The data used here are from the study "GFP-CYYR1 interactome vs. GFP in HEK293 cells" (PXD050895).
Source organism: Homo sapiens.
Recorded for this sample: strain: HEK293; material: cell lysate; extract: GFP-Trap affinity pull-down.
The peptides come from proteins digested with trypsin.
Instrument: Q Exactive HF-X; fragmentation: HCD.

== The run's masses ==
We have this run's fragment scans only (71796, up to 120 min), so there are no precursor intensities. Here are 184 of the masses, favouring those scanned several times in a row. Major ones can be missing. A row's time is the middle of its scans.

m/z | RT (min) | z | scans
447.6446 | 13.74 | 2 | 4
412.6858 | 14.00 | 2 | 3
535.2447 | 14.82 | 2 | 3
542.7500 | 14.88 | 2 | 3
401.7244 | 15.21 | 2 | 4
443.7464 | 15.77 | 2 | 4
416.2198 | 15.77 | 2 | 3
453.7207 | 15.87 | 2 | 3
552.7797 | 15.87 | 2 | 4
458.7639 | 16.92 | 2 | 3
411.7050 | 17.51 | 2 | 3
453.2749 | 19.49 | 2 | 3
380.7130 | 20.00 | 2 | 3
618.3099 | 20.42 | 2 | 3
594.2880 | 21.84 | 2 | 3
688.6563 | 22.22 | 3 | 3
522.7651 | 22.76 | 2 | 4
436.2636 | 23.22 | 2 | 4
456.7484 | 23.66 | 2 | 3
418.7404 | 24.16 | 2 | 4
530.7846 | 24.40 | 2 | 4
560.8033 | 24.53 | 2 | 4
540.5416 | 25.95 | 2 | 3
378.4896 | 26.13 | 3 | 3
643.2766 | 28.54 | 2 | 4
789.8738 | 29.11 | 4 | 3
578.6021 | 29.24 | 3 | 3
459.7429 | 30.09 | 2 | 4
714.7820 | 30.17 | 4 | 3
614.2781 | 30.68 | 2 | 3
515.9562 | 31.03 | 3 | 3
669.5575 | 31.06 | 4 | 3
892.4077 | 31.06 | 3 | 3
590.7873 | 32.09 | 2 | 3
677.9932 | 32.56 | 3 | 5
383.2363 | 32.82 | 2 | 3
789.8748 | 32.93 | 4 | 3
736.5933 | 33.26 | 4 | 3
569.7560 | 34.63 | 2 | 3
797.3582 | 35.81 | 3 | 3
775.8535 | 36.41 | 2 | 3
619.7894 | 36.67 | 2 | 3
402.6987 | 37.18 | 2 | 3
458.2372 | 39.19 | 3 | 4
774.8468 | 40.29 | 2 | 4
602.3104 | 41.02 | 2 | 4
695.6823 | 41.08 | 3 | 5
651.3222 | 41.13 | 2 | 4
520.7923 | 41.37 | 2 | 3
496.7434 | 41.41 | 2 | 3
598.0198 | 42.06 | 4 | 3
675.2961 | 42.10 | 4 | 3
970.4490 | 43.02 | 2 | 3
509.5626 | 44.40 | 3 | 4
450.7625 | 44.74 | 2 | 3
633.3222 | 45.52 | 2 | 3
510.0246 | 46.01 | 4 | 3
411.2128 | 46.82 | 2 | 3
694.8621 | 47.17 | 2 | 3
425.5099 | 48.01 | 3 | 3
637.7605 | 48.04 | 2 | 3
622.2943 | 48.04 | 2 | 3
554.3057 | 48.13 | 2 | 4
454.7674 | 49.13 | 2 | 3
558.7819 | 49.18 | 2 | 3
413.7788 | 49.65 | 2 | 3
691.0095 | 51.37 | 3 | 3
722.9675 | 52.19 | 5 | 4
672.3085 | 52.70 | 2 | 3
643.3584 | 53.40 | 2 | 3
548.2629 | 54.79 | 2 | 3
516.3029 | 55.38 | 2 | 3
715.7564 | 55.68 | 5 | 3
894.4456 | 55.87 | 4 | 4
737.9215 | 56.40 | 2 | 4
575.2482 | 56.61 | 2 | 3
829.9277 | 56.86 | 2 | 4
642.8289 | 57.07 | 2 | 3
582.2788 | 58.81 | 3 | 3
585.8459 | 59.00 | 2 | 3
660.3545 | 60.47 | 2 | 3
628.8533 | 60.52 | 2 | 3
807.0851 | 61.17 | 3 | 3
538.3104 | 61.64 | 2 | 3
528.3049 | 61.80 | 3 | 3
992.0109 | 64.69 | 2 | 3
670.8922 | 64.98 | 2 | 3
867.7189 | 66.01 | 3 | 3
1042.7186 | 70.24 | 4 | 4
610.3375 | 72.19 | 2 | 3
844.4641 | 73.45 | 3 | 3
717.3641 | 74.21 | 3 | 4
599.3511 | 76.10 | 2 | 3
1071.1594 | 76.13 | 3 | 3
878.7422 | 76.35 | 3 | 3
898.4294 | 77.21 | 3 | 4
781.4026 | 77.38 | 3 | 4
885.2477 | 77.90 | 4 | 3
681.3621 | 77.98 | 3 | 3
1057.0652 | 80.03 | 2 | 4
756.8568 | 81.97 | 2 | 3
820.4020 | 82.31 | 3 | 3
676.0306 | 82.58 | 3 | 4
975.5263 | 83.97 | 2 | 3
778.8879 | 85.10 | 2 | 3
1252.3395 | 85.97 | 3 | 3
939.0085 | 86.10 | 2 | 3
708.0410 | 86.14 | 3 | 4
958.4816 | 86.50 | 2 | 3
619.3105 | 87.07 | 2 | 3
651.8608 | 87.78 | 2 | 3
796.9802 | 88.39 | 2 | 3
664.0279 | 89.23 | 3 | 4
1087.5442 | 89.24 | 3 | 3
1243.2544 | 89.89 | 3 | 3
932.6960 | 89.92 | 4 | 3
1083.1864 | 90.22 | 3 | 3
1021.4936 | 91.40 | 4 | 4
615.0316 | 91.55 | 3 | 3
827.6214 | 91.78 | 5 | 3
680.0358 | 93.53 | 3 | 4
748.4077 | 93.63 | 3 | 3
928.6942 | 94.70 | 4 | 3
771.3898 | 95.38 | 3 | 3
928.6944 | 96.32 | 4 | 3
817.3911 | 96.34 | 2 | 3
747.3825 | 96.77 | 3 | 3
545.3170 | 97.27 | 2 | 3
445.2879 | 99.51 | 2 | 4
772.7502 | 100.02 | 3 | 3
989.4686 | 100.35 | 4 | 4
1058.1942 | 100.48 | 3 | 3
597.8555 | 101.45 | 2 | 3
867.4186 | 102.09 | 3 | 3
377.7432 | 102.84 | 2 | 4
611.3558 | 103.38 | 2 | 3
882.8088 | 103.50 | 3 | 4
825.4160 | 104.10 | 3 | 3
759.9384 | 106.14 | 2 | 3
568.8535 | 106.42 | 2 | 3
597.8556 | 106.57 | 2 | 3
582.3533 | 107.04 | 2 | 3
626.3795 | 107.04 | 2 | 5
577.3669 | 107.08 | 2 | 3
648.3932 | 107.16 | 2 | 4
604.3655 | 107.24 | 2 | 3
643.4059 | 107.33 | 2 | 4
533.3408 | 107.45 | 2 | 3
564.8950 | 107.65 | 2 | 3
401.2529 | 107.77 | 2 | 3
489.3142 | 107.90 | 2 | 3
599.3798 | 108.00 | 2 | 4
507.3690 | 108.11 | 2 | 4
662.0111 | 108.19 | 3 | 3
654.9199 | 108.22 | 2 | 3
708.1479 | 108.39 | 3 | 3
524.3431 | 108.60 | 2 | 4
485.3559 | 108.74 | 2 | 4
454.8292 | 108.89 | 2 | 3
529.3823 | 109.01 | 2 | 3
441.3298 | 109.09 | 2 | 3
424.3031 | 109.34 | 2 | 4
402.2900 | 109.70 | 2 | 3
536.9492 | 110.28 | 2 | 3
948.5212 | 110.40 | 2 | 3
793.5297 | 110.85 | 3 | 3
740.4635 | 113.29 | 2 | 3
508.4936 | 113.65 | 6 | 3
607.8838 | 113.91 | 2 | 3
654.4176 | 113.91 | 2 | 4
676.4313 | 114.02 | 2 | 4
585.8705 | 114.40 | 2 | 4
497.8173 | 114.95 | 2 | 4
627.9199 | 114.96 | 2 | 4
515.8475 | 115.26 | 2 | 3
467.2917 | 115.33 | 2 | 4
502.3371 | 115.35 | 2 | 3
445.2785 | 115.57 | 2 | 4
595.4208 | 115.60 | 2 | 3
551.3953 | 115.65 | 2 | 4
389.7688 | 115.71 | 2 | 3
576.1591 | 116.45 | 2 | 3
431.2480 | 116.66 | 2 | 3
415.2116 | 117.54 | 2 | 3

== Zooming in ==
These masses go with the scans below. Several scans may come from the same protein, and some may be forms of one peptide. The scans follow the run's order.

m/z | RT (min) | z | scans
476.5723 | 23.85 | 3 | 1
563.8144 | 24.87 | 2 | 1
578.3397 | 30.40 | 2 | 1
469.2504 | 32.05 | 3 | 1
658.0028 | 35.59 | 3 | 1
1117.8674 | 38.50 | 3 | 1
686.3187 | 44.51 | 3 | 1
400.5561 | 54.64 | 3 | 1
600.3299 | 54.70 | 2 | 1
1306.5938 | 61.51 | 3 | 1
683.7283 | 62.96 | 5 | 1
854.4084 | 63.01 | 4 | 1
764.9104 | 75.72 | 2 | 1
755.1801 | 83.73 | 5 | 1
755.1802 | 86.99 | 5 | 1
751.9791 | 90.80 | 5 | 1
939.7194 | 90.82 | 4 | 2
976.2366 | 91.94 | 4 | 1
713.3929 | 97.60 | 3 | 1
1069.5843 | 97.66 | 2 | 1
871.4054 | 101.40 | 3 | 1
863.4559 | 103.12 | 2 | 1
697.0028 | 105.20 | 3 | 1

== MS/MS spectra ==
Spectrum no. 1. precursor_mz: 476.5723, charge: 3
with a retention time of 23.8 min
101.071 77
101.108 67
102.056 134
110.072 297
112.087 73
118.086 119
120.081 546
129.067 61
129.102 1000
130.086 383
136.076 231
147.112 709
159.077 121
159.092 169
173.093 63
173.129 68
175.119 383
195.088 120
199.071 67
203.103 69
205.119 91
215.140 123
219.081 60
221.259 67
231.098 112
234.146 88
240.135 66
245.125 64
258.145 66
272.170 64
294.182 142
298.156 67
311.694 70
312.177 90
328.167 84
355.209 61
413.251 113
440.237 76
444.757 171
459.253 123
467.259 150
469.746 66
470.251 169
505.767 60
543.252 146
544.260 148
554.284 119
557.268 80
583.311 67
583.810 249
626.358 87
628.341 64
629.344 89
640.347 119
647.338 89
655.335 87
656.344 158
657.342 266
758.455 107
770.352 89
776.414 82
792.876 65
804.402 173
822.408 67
Assignments:
101.07: imm Q
101.11: a1
102.06: imm E
110.07: imm H
112.09: imm R-17
159.09: imm W
175.12: y1
298.16: b2-17
312.18: y2
328.17: y5^2+
440.24: y3
554.28: y4
557.27: y9^2+
640.35: b5-18
655.34: y5
770.35: y6
Putative peptide: KWTELDTNQHR - almost certain, 99%
From: Striatin-interacting protein 1 (STRIP1, Q5VSL9)

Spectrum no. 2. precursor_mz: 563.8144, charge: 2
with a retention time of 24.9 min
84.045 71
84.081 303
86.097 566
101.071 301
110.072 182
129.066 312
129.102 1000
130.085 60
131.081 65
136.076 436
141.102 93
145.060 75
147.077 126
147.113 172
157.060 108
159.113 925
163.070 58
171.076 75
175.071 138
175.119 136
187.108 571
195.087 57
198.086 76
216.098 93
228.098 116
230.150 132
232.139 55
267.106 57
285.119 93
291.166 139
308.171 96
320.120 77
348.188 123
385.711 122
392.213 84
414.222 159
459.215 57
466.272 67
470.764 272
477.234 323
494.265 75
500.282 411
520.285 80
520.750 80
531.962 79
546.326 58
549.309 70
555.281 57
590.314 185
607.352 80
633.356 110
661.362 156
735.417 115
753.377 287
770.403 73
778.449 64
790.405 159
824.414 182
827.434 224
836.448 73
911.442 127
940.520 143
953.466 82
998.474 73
Assignments:
84.05: imm Q-17
84.08: imm K-17
86.10: imm L/I
101.07: imm Q
110.07: imm H
145.06: y2-18
159.11: a2
163.07: y2
187.11: b2
195.09: int(GH)
230.15: int(TK)
291.17: y3
308.17: int(IGH)
385.71: y7^2+
392.21: y4
414.22: y8^2+
470.76: y9^2+
607.35: b6
633.36: y6
735.42: b7
827.43: y8
940.52: y9
Putative peptide: SVIGHLQTKGS - almost certain, 99%
From: Isocitrate dehydrogenase [NAD] subunit beta, mitochondrial (IDH3B, O43837)

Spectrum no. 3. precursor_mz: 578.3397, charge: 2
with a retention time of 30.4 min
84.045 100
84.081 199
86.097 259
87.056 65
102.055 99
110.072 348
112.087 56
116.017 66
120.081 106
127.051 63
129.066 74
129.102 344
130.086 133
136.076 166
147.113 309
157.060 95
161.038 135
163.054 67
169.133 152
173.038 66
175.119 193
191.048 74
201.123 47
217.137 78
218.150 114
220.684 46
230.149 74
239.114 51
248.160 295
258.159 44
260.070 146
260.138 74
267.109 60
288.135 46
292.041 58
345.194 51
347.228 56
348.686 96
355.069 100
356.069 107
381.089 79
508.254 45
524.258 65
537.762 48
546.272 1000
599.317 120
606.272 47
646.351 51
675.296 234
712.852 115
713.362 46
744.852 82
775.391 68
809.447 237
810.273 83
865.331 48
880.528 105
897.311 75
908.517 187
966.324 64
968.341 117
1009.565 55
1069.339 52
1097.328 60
Assignments:
84.05: imm E-18
84.08: imm K-17
86.10: imm L/I
102.06: imm E
112.09: imm R-17
129.10: y1-18
130.09: y1-17
147.11: y1
230.15: y2-18
248.16: y2
347.23: y3
348.69: b6^2+
599.32: b5
809.45: b7
880.53: a8
908.52: b8
1009.57: b9
Putative peptide: RLEEAPLVTK - highly likely, 85%
From: Tether containing UBX domain for GLUT4 (ASPSCR1, Q9BZE9)

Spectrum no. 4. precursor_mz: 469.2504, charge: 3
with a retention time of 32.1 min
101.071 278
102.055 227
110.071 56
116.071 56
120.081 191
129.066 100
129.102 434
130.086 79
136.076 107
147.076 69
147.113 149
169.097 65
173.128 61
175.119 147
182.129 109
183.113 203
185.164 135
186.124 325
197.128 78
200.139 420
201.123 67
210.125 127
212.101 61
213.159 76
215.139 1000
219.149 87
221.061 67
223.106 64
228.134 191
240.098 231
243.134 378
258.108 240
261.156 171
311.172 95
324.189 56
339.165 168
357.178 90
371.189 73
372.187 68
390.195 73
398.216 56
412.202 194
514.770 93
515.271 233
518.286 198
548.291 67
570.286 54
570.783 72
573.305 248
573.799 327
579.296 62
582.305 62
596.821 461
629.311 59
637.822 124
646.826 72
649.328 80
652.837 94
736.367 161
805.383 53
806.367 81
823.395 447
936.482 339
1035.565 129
Assignments:
101.07: imm Q
102.06: imm E
129.10: y1-18
130.09: y1-17
147.11: y1
173.13: int(LS-28)
183.11: int(LS-18)
185.16: int(VL-28)
200.14: int(QV-28)
201.12: int(LS)
213.16: int(VL)
215.14: a2
228.13: int(QV)
240.10: int(EQ-18)
243.13: b2
258.11: int(EQ)
261.16: y2
339.17: int(EQV-18)
357.18: int(EQV)
371.19: b3
372.19: y3-18
390.20: y3
412.20: y7^2+
518.29: y4
573.31: b10^2+
573.80: y10-17^2+
582.31: y10^2+
637.82: y11-18^2+
646.83: y11^2+
649.33: y5
736.37: y6
805.38: y7-18
806.37: y7-17
823.40: y7
936.48: y8
1035.57: y9
Putative peptide: LEQVLSSMKENK - almost certain, 99%
From: Isocitrate dehydrogenase [NAD] subunit beta, mitochondrial (IDH3B, O43837)

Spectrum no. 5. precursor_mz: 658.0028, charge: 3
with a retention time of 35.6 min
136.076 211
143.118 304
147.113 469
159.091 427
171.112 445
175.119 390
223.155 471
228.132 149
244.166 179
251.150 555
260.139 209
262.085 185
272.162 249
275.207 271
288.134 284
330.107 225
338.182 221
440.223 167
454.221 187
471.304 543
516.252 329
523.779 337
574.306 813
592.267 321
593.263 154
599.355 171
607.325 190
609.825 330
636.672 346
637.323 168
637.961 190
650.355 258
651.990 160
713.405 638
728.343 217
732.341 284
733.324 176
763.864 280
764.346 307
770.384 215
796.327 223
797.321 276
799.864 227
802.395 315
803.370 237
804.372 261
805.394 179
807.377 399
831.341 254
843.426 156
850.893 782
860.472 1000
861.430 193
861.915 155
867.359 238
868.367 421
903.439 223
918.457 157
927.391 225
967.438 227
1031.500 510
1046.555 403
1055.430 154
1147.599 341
Assignments:
136.08: imm Y
147.11: y1
223.16: a2
251.15: b2
272.16: y5-17^2+
275.21: y2
454.22: b7^2+
607.33: b5
636.67: precursor-64^3+
651.99: precursor-18^3+
764.35: b13^2+
770.38: b6
799.86: b14^2+
861.43: y15^2+
Putative peptide: HLNLEYHSSM(ox)IADAVKK - almost certain, 99%
From: Isocitrate dehydrogenase [NAD] subunit beta, mitochondrial (IDH3B, O43837)

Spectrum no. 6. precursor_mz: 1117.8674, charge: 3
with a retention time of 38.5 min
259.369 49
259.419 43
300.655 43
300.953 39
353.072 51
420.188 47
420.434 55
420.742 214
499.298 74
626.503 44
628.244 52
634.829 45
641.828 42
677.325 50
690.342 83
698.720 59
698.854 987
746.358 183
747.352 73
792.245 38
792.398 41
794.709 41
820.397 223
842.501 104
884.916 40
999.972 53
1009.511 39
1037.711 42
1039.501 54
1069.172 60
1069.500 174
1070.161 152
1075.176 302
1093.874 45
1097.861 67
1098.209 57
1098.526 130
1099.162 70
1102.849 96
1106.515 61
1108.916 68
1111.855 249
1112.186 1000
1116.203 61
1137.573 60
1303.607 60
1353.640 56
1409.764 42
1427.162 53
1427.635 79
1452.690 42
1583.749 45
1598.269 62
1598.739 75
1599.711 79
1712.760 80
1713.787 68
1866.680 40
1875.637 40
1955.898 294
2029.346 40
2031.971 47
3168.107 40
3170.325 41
Assignments:
420.74: y7^2+
499.30: y4
641.83: y12^2+
677.33: b12^2+
690.34: y13-17^2+
698.85: y13^2+
746.36: b6
747.35: y14-18^2+
792.40: b14^2+
820.40: y16^2+
884.92: y17^2+
999.97: y19^2+
1009.51: y9-17
1111.86: precursor-18^3+
1112.19: precursor-17^3+
1137.57: y11-17
1303.61: y25^2+
1353.64: b12
1427.16: b27^2+
1583.75: b14
1598.27: y30^2+
1955.90: b18
Putative peptide: RPQYSNPPVQGEVMEGADNQGAGEQGRPVRQ - highly likely, 90%
From: Y-box-binding protein 1 (YBX1, P67809)

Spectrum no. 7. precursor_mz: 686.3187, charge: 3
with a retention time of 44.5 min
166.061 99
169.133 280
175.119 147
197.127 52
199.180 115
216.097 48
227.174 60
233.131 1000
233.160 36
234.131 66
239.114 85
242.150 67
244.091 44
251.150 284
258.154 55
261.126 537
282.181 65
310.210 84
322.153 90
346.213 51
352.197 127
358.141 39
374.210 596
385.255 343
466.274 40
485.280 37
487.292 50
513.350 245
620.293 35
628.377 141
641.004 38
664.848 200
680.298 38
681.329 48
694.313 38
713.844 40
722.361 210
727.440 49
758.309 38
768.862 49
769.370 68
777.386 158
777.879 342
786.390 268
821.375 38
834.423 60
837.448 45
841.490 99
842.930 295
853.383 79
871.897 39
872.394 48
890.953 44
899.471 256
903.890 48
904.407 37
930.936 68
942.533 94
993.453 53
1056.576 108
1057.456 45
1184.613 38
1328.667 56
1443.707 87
Assignments:
175.12: y1
251.15: b2
258.15: y2-64
322.15: y2
352.20: b3
694.31: y6-64
758.31: y6
821.38: y14-64^2+
853.38: y14^2+
872.39: b7
993.45: y9-64
1057.46: y9
Putative peptide: IHTPMEYKGELASYDM(ox)R - highly likely, 90%
From: Isocitrate dehydrogenase [NAD] subunit beta, mitochondrial (IDH3B, O43837)
Apparently also in the isolation window: M(ox)ILIQDGSQNTNVDKPLR [z=3] - b2 261.13, b3 374.21, y3 385.26, b4 487.29, y4 513.35, y5 628.38, y6 727.44, y7 841.49, y8 942.53, y9 1056.58, y13 1443.71

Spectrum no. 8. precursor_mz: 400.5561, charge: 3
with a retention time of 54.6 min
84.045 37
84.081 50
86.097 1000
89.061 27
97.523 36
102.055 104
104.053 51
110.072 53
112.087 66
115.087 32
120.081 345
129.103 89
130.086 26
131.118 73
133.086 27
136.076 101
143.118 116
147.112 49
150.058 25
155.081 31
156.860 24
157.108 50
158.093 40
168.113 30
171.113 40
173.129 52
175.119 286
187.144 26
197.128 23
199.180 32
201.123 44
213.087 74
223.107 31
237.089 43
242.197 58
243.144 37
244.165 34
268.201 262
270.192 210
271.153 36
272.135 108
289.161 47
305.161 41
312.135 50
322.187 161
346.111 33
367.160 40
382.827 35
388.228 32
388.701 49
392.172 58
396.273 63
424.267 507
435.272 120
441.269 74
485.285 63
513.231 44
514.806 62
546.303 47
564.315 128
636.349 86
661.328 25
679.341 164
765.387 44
Assignments:
84.05: imm E-18
86.10: imm L/I
102.06: imm E
112.09: imm R-17
120.08: imm F
155.08: int(PG)
157.11: y1-18
158.09: y1-17
175.12: y1
213.09: int(PD)
242.20: a2
270.19: b2
305.16: y2-17
322.19: y2
367.16: int(PGPD)
388.70: y6^2+
396.27: a4
424.27: b4
435.27: y3
546.30: y4-18
564.32: y4
636.35: b6
661.33: y5-18
679.34: y5
765.39: b7
Putative peptide: RLPGPDELFR - almost certain, 99%
From: UPF0690 protein C1orf52 (C1orf52, Q8N6N3)

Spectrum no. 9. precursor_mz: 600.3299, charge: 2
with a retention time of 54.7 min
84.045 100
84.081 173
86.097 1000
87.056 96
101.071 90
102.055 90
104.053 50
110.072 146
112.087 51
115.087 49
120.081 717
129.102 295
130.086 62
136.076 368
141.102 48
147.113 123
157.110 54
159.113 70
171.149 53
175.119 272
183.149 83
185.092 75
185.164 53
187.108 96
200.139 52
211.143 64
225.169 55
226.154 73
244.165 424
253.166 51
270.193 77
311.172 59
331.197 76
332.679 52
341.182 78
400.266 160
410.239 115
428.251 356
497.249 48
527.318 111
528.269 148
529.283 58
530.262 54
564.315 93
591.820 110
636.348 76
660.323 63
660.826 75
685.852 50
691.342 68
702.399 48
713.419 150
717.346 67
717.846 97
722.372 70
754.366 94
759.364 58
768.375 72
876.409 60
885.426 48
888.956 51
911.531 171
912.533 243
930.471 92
Same neutral mass as scan 8, in a different charge state and at about the same time. Shared peaks include scan 8's b2, b6, y1 and y4.
Assignments:
84.05: imm E-18
86.10: imm L/I
102.06: imm E
112.09: imm R-17
120.08: imm F
157.11: y1-18
175.12: y1
253.17: b2-17
270.19: b2
564.32: y4
591.82: precursor-17^2+
636.35: b6
759.36: y6-17
930.47: y8
Putative peptide: RLPGPDELFR - highly likely, 90%
From: UPF0690 protein C1orf52 (C1orf52, Q8N6N3)

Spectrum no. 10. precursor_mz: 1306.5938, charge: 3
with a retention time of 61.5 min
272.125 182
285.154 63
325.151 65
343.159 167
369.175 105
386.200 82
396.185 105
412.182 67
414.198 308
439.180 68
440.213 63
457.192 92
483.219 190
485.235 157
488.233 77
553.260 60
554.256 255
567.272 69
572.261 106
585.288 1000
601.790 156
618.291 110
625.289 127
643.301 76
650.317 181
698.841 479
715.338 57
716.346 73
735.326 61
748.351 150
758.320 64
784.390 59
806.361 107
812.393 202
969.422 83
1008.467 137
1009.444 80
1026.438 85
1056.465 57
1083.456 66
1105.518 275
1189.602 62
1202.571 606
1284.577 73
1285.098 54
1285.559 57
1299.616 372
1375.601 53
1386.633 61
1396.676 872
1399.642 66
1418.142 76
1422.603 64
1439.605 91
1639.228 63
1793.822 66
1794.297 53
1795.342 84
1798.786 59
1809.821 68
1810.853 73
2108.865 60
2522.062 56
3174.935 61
Assignments:
272.13: b3
325.15: b4-18
343.16: b4
386.20: a5
396.19: b5-18
414.20: b5
439.18: int(PPED)
485.24: b6
488.23: y4
553.26: y9^2+
554.26: b7-18
567.27: y5-18
572.26: b7
585.29: y5
601.79: y10^2+
618.29: int(PPPYY)
625.29: b8-18
643.30: b8
650.32: y11^2+
698.84: y12^2+
715.34: int(PPPPYY)
748.35: y6
806.36: b9
969.42: b10
1008.47: y8
1083.46: b11
1105.52: y9
1202.57: y10
1299.62: y11
1396.68: y12
1418.14: y25^2+
1798.79: b18
2522.06: b24
Putative peptide: AAEAAASAYYNPGNPHNVYM(ox)PTSQPPPPPYYPPEDK - almost certain, 99%
From: WW domain-binding protein 2 (WBP2, Q969T9)

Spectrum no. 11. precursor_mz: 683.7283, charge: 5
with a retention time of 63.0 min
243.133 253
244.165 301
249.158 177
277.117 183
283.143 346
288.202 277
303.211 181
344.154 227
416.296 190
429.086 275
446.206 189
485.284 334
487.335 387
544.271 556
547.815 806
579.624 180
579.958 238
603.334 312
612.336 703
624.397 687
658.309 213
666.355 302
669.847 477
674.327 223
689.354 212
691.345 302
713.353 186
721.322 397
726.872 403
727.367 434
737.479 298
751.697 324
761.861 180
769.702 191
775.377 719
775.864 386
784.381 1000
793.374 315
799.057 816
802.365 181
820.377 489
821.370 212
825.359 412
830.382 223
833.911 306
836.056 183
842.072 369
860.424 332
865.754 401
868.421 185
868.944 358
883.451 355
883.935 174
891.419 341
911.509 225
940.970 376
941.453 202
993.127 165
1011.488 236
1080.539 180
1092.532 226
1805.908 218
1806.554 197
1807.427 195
Assignments:
277.12: int(FE)
303.21: y2
344.15: int(SQQ)
416.30: y3
487.34: y4
544.27: b5
547.82: y9^2+
603.33: y10-18^2+
612.34: y10^2+
624.40: y5
669.85: y11^2+
674.33: b6-17
691.35: b6
713.35: y18^3+
726.87: y12^2+
727.37: y12^2+ isotope
737.48: y6
751.70: y19^3+
775.38: y20^3+
775.86: y13-17^2+
784.38: y13^2+
799.06: y21^3+
802.37: b7-18
820.38: b7
825.36: b15^2+
833.91: y14^2+
842.07: y22^3+
865.75: y23^3+
883.45: y15^2+
891.42: b8
940.97: y16^2+
Putative peptide: VTSQQFEAEAADEKDVVDNDEGNWLHAIKR - almost certain, 99%
From: Tetratricopeptide repeat protein 33 (TTC33, Q6PID6)

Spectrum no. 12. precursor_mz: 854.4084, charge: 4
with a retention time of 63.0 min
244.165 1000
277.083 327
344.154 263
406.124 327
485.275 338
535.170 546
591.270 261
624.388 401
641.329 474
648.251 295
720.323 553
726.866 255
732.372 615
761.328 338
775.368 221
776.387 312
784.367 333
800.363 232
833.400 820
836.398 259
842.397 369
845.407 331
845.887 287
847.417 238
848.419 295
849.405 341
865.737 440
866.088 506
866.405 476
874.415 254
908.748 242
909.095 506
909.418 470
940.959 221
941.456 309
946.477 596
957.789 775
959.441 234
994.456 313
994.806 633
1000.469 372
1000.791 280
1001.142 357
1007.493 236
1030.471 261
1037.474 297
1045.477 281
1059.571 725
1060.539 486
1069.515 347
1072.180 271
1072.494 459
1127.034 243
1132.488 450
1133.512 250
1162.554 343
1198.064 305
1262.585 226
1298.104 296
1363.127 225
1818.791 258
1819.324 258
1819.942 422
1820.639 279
Same neutral mass as scan 11, in a different charge state and at about the same time. The peaks in common include that scan's y5, y12^2+, y13^2+, y16^2+, y20^3+ and y23^3+.
Assignments:
244.17: y4^2+
344.15: int(SQQ)
624.39: y5
726.87: y12^2+
775.37: y20^3+
784.37: y13^2+
865.74: y23^3+
866.41: b16-17^2+
908.75: y24^3+
940.96: y16^2+
941.46: y16^2+ isotope
957.79: y25^3+
1000.47: y26^3+
1030.47: b19-17^2+
1060.54: y18-18^2+
1069.52: y18^2+
1072.18: y28^3+
1127.03: y19^2+
1162.55: b11
1198.06: y21^2+
1262.59: y22^2+
1298.10: y23^2+
Putative peptide: VTSQQFEAEAADEKDVVDNDEGNWLHAIKR - highly likely, 90%
From: Tetratricopeptide repeat protein 33 (TTC33, Q6PID6)

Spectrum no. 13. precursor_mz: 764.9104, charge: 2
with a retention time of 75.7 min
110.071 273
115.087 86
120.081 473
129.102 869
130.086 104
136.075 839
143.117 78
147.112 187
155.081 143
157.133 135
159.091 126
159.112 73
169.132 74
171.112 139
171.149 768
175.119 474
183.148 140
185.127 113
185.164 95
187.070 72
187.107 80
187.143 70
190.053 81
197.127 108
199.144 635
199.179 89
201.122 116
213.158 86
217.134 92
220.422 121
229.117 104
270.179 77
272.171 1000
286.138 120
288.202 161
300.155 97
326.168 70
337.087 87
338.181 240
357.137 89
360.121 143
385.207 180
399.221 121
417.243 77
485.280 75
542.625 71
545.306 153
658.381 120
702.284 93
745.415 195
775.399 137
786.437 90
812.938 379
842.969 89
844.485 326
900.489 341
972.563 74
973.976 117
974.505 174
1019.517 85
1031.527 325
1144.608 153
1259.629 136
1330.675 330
Assignments:
171.15: a2
175.12: y1
199.14: b2
270.18: b3
286.14: int(VAD)
288.20: y2
300.16: int(ADL)
385.21: b4
399.22: int(VADL)
417.24: y3
545.31: y4
658.38: y5
786.44: y6
900.49: y7
1031.53: y8
1144.61: y9
1259.63: y10
1330.68: y11
Putative peptide: VVADLMNQIQELR - almost certain, 99%
From: Kinesin-like protein KIF15 (KIF15, Q9NS87)

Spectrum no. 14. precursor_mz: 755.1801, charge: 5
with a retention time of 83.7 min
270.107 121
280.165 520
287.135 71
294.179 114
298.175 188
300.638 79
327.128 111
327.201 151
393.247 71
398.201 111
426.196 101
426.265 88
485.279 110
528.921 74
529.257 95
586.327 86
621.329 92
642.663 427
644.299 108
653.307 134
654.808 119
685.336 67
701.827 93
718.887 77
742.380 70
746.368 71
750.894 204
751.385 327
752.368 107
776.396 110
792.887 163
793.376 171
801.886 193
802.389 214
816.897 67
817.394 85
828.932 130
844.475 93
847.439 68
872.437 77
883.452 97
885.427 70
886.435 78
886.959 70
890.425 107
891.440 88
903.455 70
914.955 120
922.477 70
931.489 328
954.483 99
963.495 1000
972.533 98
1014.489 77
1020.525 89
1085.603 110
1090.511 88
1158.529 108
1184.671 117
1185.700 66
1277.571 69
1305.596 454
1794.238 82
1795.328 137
Assignments:
270.11: b3-17
280.17: int(PVT-18)
287.14: b3
294.18: y2
298.18: int(PVT)
327.13: int(PGDG)
393.25: y3
426.20: int(PGDGV)
642.66: y18^3+
644.30: b12-18^2+
653.31: b12^2+
701.83: b13^2+
742.38: y13-17^2+
750.89: y13^2+
792.89: b15-18^2+
793.38: b15-17^2+
801.89: b15^2+
802.39: b15^2+ isotope
828.93: y15^2+
885.43: b8
886.44: y16^2+
914.96: y17^2+
931.49: y18-64^2+
954.48: y18-18^2+
963.50: y18^2+
1014.49: b9
1158.53: b11
1305.60: b12
Putative peptide: SQAEDVRVEGSFPVTMLPGDGVGPELM(ox)HAVKEVFK - highly likely, 90%
From: Isocitrate dehydrogenase [NAD] subunit beta, mitochondrial (IDH3B, O43837)

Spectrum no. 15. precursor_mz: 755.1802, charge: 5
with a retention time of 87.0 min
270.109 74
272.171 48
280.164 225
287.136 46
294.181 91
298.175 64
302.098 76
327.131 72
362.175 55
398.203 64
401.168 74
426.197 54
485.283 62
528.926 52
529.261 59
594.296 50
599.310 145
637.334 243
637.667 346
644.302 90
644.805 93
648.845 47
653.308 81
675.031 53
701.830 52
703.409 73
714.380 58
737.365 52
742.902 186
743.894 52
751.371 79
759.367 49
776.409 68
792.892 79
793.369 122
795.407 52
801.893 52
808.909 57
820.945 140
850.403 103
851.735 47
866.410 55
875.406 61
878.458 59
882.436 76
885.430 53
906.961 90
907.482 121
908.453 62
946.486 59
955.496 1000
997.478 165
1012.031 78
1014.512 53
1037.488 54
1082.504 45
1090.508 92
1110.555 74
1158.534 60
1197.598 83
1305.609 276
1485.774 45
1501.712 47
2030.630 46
The same precursor as scan 14, but 3 min later. A modification may sit on another residue here, which would move the fragments between the two sites. Shared peaks include that scan's b3, b8, b11, b12, b12^2+, b13^2+, b15^2+ and y2.
Assignments:
270.11: b3-17
280.16: int(PVT-18)
287.14: b3
294.18: y2
298.18: int(PVT)
327.13: int(PGDG)
362.18: int(TM(ox)L)
426.20: int(PGDGV)
637.33: y18^3+
637.67: y18^3+ isotope
644.30: b12-18^2+
644.81: b12-17^2+
653.31: b12^2+
675.03: y19^3+
701.83: b13^2+
714.38: y12^2+
742.90: y13^2+
751.37: b14^2+
792.89: b15-18^2+
793.37: b15-17^2+
801.89: b15^2+
820.95: y15^2+
866.41: b16-18^2+
875.41: b16^2+
878.46: y16^2+
885.43: b8
906.96: y17^2+
946.49: y18-18^2+
955.50: y18^2+
1012.03: y19^2+
1158.53: b11
1305.61: b12
1501.71: b14
Putative peptide: SQAEDVRVEGSFPVTM(ox)LPGDGVGPELMHAVKEVFK - highly likely, 90%
From: Isocitrate dehydrogenase [NAD] subunit beta, mitochondrial (IDH3B, O43837)

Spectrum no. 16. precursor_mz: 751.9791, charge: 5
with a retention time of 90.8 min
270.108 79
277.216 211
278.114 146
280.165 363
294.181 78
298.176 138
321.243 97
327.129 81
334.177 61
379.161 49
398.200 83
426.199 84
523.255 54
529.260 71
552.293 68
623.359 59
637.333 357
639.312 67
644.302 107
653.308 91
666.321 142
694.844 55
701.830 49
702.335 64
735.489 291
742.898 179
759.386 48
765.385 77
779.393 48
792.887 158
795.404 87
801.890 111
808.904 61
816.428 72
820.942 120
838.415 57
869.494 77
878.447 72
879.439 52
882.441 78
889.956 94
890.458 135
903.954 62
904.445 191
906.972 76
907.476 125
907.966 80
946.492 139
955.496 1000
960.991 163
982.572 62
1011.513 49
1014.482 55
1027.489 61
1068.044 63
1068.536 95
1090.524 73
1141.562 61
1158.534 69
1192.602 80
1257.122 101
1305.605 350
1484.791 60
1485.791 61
Relative to scan 14, the neutral mass is about 16.01 Da lighter. The peaks in common include scan 14's b9, b11, b12, b12^2+, b13^2+, b15^2+ and y2. Shifted by that mass, divided by the ion's charge: scan 14's y13^2+ to 742.90, y15^2+ to 820.94, y16^2+ to 878.45, y17^2+ to 906.97, y18^2+ to 955.50.
Assignments:
270.11: b3-17
280.17: int(PVT-18)
294.18: y2
298.18: int(PVT)
327.13: int(PGDG)
426.20: int(PGDGV)
637.33: y18^3+
644.30: b12-18^2+
653.31: b12^2+
701.83: b13^2+
702.34: b13^2+ isotope
742.90: y13^2+
792.89: b15-18^2+
801.89: b15^2+
820.94: y15^2+
878.45: y16^2+
906.97: y17^2+
907.48: y17^2+ isotope
946.49: y18-18^2+
955.50: y18^2+
1014.48: b9
1158.53: b11
1305.61: b12
1484.79: y13
1485.79: y13 isotope
Putative peptide: SQAEDVRVEGSFPVTMLPGDGVGPELMHAVKEVFK - highly likely, 90%
From: Isocitrate dehydrogenase [NAD] subunit beta, mitochondrial (IDH3B, O43837)

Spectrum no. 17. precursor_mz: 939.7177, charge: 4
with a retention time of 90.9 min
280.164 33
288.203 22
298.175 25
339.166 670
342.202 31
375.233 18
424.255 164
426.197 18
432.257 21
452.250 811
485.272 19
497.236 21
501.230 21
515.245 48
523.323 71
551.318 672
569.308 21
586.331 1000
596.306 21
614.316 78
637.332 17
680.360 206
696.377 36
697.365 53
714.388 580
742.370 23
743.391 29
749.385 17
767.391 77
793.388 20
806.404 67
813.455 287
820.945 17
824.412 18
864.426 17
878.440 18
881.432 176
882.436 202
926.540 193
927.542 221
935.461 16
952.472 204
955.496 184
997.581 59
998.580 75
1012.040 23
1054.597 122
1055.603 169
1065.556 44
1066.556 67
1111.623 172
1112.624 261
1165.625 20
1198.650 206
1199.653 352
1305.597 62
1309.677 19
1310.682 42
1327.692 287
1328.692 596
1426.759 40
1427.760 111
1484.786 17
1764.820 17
The same neutral mass as scan 16, at another charge and at about the same time. Recurring here: scan 16's b12, y13, y15^2+, y18^2+ and y18^3+.
Assignments:
375.23: y6^2+
637.33: y18^3+
714.39: y12^2+
742.37: b14-18^2+
793.39: b15-17^2+
820.95: y15^2+
935.46: precursor-17^4+
955.50: y18^2+
1012.04: y19^2+
1305.60: b12
1427.76: y12
1484.79: y13
Putative peptide: SQAEDVRVEGSFPVTMLPGDGVGPELMHAVKEVFK - about even, 60%
From: Isocitrate dehydrogenase [NAD] subunit beta, mitochondrial (IDH3B, O43837), if the peptide is right

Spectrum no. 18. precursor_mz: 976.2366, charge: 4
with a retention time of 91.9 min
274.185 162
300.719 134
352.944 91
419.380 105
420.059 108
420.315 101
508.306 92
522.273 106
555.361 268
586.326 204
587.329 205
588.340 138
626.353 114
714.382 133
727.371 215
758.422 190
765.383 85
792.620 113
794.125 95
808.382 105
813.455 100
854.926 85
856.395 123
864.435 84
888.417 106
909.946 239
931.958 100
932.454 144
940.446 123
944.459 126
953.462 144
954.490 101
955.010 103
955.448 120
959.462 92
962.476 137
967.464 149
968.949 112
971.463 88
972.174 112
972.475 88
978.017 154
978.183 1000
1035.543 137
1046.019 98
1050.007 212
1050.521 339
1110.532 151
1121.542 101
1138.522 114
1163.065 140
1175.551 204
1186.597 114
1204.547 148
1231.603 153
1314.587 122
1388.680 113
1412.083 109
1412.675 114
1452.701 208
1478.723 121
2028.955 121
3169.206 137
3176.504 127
Assignments: none
Putative peptide: no reliable match

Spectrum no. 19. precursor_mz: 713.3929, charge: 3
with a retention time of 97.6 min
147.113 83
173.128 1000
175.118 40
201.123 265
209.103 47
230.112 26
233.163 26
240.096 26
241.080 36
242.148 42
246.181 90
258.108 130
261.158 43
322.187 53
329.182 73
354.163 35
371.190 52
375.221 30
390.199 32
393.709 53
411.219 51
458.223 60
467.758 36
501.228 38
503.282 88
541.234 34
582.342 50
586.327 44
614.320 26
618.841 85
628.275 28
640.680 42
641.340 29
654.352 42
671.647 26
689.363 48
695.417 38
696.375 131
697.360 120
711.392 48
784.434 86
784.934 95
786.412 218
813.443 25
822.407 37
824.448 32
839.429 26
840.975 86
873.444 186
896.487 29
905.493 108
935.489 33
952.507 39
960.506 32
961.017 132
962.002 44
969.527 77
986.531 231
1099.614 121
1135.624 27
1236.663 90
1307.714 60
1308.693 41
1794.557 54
Assignments:
147.11: y1
173.13: a2
201.12: b2
209.10: int(AH)
230.11: int(QE-28)
233.16: int(LF-28)
240.10: int(QE-18)
242.15: int(LQ)
246.18: y2
258.11: int(QE)
261.16: int(LF)
322.19: int(LAH)
329.18: b3
371.19: int(LQE)
375.22: y3
390.20: int(ELF)
393.71: y7^2+
458.22: b4
503.28: y5
618.84: y11^2+
654.35: y12^2+
689.36: y6
784.43: y14^2+
784.93: y14^2+ isotope
786.41: y7
813.44: b7-18
840.98: y15^2+
873.44: y8
896.49: y16-18^2+
905.49: y16^2+
961.02: y17-17^2+
969.53: y17^2+
986.53: y9
1099.61: y10
1135.62: b10-17
1236.66: y11
1307.71: y12
Putative peptide: SLQELFLAHILSPWGAEVK - almost certain, 99%
From: Poly [ADP-ribose] polymerase 1 (PARP1, P09874)

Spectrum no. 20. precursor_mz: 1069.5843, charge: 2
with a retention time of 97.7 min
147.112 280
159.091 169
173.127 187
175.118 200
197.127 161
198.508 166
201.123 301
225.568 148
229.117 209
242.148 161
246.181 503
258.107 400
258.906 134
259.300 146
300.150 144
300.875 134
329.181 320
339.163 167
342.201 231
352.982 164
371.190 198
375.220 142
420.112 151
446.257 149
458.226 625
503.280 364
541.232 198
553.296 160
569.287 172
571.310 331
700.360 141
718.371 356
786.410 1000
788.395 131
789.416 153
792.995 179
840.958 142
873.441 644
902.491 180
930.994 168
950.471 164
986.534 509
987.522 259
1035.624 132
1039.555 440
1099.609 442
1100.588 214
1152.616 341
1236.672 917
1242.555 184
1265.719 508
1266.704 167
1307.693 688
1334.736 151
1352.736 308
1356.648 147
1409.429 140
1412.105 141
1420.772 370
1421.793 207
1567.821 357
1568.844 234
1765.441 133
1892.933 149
The same neutral mass as scan 19, at another charge and at about the same time. Recurring here: that scan's y3, y5, y7, y8, y9, y10, y11 and y12.
Assignments:
147.11: y1
159.09: imm W
173.13: a2
201.12: b2
229.12: int(EV)
242.15: int(LQ)
246.18: y2
258.11: int(QE)
329.18: b3
371.19: int(LQE)
375.22: y3
446.26: y4
458.23: b4
503.28: y5
553.30: b5-18
571.31: b5
700.36: b6-18
718.37: b6
786.41: y7
873.44: y8
902.49: b8
986.53: y9
987.52: b18-18^2+
1039.56: b9
1099.61: y10
1236.67: y11
1265.72: b11
1307.69: y12
1334.74: b12-18
1352.74: b12
1420.77: y13
Putative peptide: SLQELFLAHILSPWGAEVK - almost certain, 99%
From: Poly [ADP-ribose] polymerase 1 (PARP1, P09874)

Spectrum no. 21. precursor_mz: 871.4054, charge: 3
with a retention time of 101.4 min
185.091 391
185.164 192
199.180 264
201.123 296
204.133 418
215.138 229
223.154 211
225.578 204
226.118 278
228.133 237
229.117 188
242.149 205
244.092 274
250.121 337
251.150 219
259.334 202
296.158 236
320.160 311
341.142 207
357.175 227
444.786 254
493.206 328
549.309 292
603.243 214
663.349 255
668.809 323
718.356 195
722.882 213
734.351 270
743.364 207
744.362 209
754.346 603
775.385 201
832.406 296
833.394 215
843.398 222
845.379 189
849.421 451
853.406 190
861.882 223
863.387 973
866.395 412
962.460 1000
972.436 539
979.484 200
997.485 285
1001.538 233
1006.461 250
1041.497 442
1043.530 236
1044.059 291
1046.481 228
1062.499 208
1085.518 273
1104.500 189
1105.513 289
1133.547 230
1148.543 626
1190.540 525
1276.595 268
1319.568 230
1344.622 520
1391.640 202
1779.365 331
Assignments:
250.12: y2
320.16: int(AFT)
357.18: int(LDQ)
493.21: y4
603.24: b5
668.81: b11^2+
734.35: y6
845.38: y7-18
863.39: y7
866.40: b14-18^2+
962.46: y8
1148.54: y9
1276.60: y10
1319.57: b11-17
1391.64: y11
Putative peptide: (ac)-MDDKAFTKELDQWVEQLNECK - highly likely, 90%
From: Serine/threonine-protein phosphatase 2A catalytic subunit beta isoform (PPP2CB, P62714)

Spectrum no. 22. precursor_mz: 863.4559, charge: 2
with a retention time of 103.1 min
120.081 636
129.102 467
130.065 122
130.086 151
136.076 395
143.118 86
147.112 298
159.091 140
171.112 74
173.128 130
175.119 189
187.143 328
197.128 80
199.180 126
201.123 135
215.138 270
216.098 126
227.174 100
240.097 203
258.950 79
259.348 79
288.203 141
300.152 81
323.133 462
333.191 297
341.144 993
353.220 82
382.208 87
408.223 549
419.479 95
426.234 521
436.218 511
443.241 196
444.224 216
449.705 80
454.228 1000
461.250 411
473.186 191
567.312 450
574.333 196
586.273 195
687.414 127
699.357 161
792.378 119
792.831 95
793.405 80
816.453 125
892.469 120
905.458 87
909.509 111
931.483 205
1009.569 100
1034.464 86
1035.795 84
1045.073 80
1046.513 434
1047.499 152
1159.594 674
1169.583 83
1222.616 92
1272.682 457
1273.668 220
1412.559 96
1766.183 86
Assignments:
129.10: y1-18
130.09: y1-17
147.11: y1
159.09: imm W
187.14: int(TI-28)
197.13: int(TI-18)
199.18: int(II-28)
215.14: int(TI)
227.17: int(II)
240.10: b2
323.13: b3-18
333.19: y2
341.14: b3
426.23: a4
436.22: b4-18
443.24: y3-18
444.22: y3-17
454.23: b4
461.25: y3
473.19: int(LDDE)
567.31: b5
574.33: y4
687.41: y5
816.45: y6
931.48: y7
1046.51: y8
1159.59: y9
1272.68: y10
Putative peptide: (pyro)-QQTIILDDELIQWK - almost certain, 99%
From: Signal transducer and activator of transcription 5B (STAT5B, P51692) (or a close relative)

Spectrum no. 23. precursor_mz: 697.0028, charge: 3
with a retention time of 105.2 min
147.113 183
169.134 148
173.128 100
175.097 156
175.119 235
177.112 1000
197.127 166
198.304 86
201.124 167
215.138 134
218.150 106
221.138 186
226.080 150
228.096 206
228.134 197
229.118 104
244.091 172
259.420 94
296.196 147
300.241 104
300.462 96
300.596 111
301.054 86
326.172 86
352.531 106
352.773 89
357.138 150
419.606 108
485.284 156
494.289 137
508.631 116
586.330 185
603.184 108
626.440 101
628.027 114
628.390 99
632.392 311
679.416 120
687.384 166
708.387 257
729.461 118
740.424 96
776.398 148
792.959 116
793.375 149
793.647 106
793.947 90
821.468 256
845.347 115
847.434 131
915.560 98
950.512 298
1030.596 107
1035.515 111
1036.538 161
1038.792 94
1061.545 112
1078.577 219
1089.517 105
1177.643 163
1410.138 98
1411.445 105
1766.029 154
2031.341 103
Assignments:
147.11: y1
201.12: y2-17
218.15: y2
228.10: b2
296.20: int(PVV)
357.14: b3
494.29: y4
687.38: y12^2+
708.39: y6
821.47: y7
950.51: y8
1061.55: y9-17
1078.58: y9
1177.64: y10
Putative peptide: (ac)-ANEEDDPVVQEIDVYLAK - almost certain, 99%
From: DNA-directed RNA polymerase III subunit RPC5 (POLR3E, Q9NVU0)

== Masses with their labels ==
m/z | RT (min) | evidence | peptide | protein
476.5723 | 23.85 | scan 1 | KWTELDTNQHR | STRIP1
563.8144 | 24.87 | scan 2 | SVIGHLQTKGS | IDH3B
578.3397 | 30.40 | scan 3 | RLEEAPLVTK | ASPSCR1
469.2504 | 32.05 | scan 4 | LEQVLSSMKENK | IDH3B
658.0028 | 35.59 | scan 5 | HLNLEYHSSM(ox)IADAVKK | IDH3B
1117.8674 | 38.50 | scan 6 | RPQYSNPPVQGEVMEGADNQGAGEQGRPVRQ | YBX1
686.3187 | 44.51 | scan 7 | IHTPMEYKGELASYDM(ox)R | IDH3B
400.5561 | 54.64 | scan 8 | RLPGPDELFR | C1orf52
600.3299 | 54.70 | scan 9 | RLPGPDELFR | C1orf52
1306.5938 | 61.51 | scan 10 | AAEAAASAYYNPGNPHNVYM(ox)PTSQPPPPPYYPPEDK | WBP2
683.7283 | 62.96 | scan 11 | VTSQQFEAEAADEKDVVDNDEGNWLHAIKR | TTC33
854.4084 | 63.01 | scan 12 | VTSQQFEAEAADEKDVVDNDEGNWLHAIKR | TTC33
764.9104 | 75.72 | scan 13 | VVADLMNQIQELR | KIF15
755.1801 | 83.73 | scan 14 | SQAEDVRVEGSFPVTMLPGDGVGPELM(ox)HAVKEVFK | IDH3B
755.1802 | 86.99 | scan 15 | SQAEDVRVEGSFPVTM(ox)LPGDGVGPELMHAVKEVFK | IDH3B
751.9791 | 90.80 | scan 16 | SQAEDVRVEGSFPVTMLPGDGVGPELMHAVKEVFK | IDH3B
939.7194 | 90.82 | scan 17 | SQAEDVRVEGSFPVTMLPGDGVGPELMHAVKEVFK (uncertain) | IDH3B, if the peptide is right
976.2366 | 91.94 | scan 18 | unknown | -
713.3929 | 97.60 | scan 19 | SLQELFLAHILSPWGAEVK | PARP1
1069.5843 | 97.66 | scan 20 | SLQELFLAHILSPWGAEVK | PARP1
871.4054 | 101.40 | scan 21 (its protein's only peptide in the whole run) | (ac)-MDDKAFTKELDQWVEQLNECK | PPP2CB (rests on one peptide)
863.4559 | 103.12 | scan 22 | (pyro)-QQTIILDDELIQWK | STAT5B (or a close relative)
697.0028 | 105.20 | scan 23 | (ac)-ANEEDDPVVQEIDVYLAK | POLR3E

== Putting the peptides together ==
- Scans 2, 4, 5, 7, 14, 15 and 16: 5 peptides of Isocitrate dehydrogenase [NAD] subunit beta, mitochondrial (IDH3B, O43837). These scans cover residues 38-72, 97-108, 115-131, 335-351 and 375-385 of its 385 residues. Scan 17 may belong here too.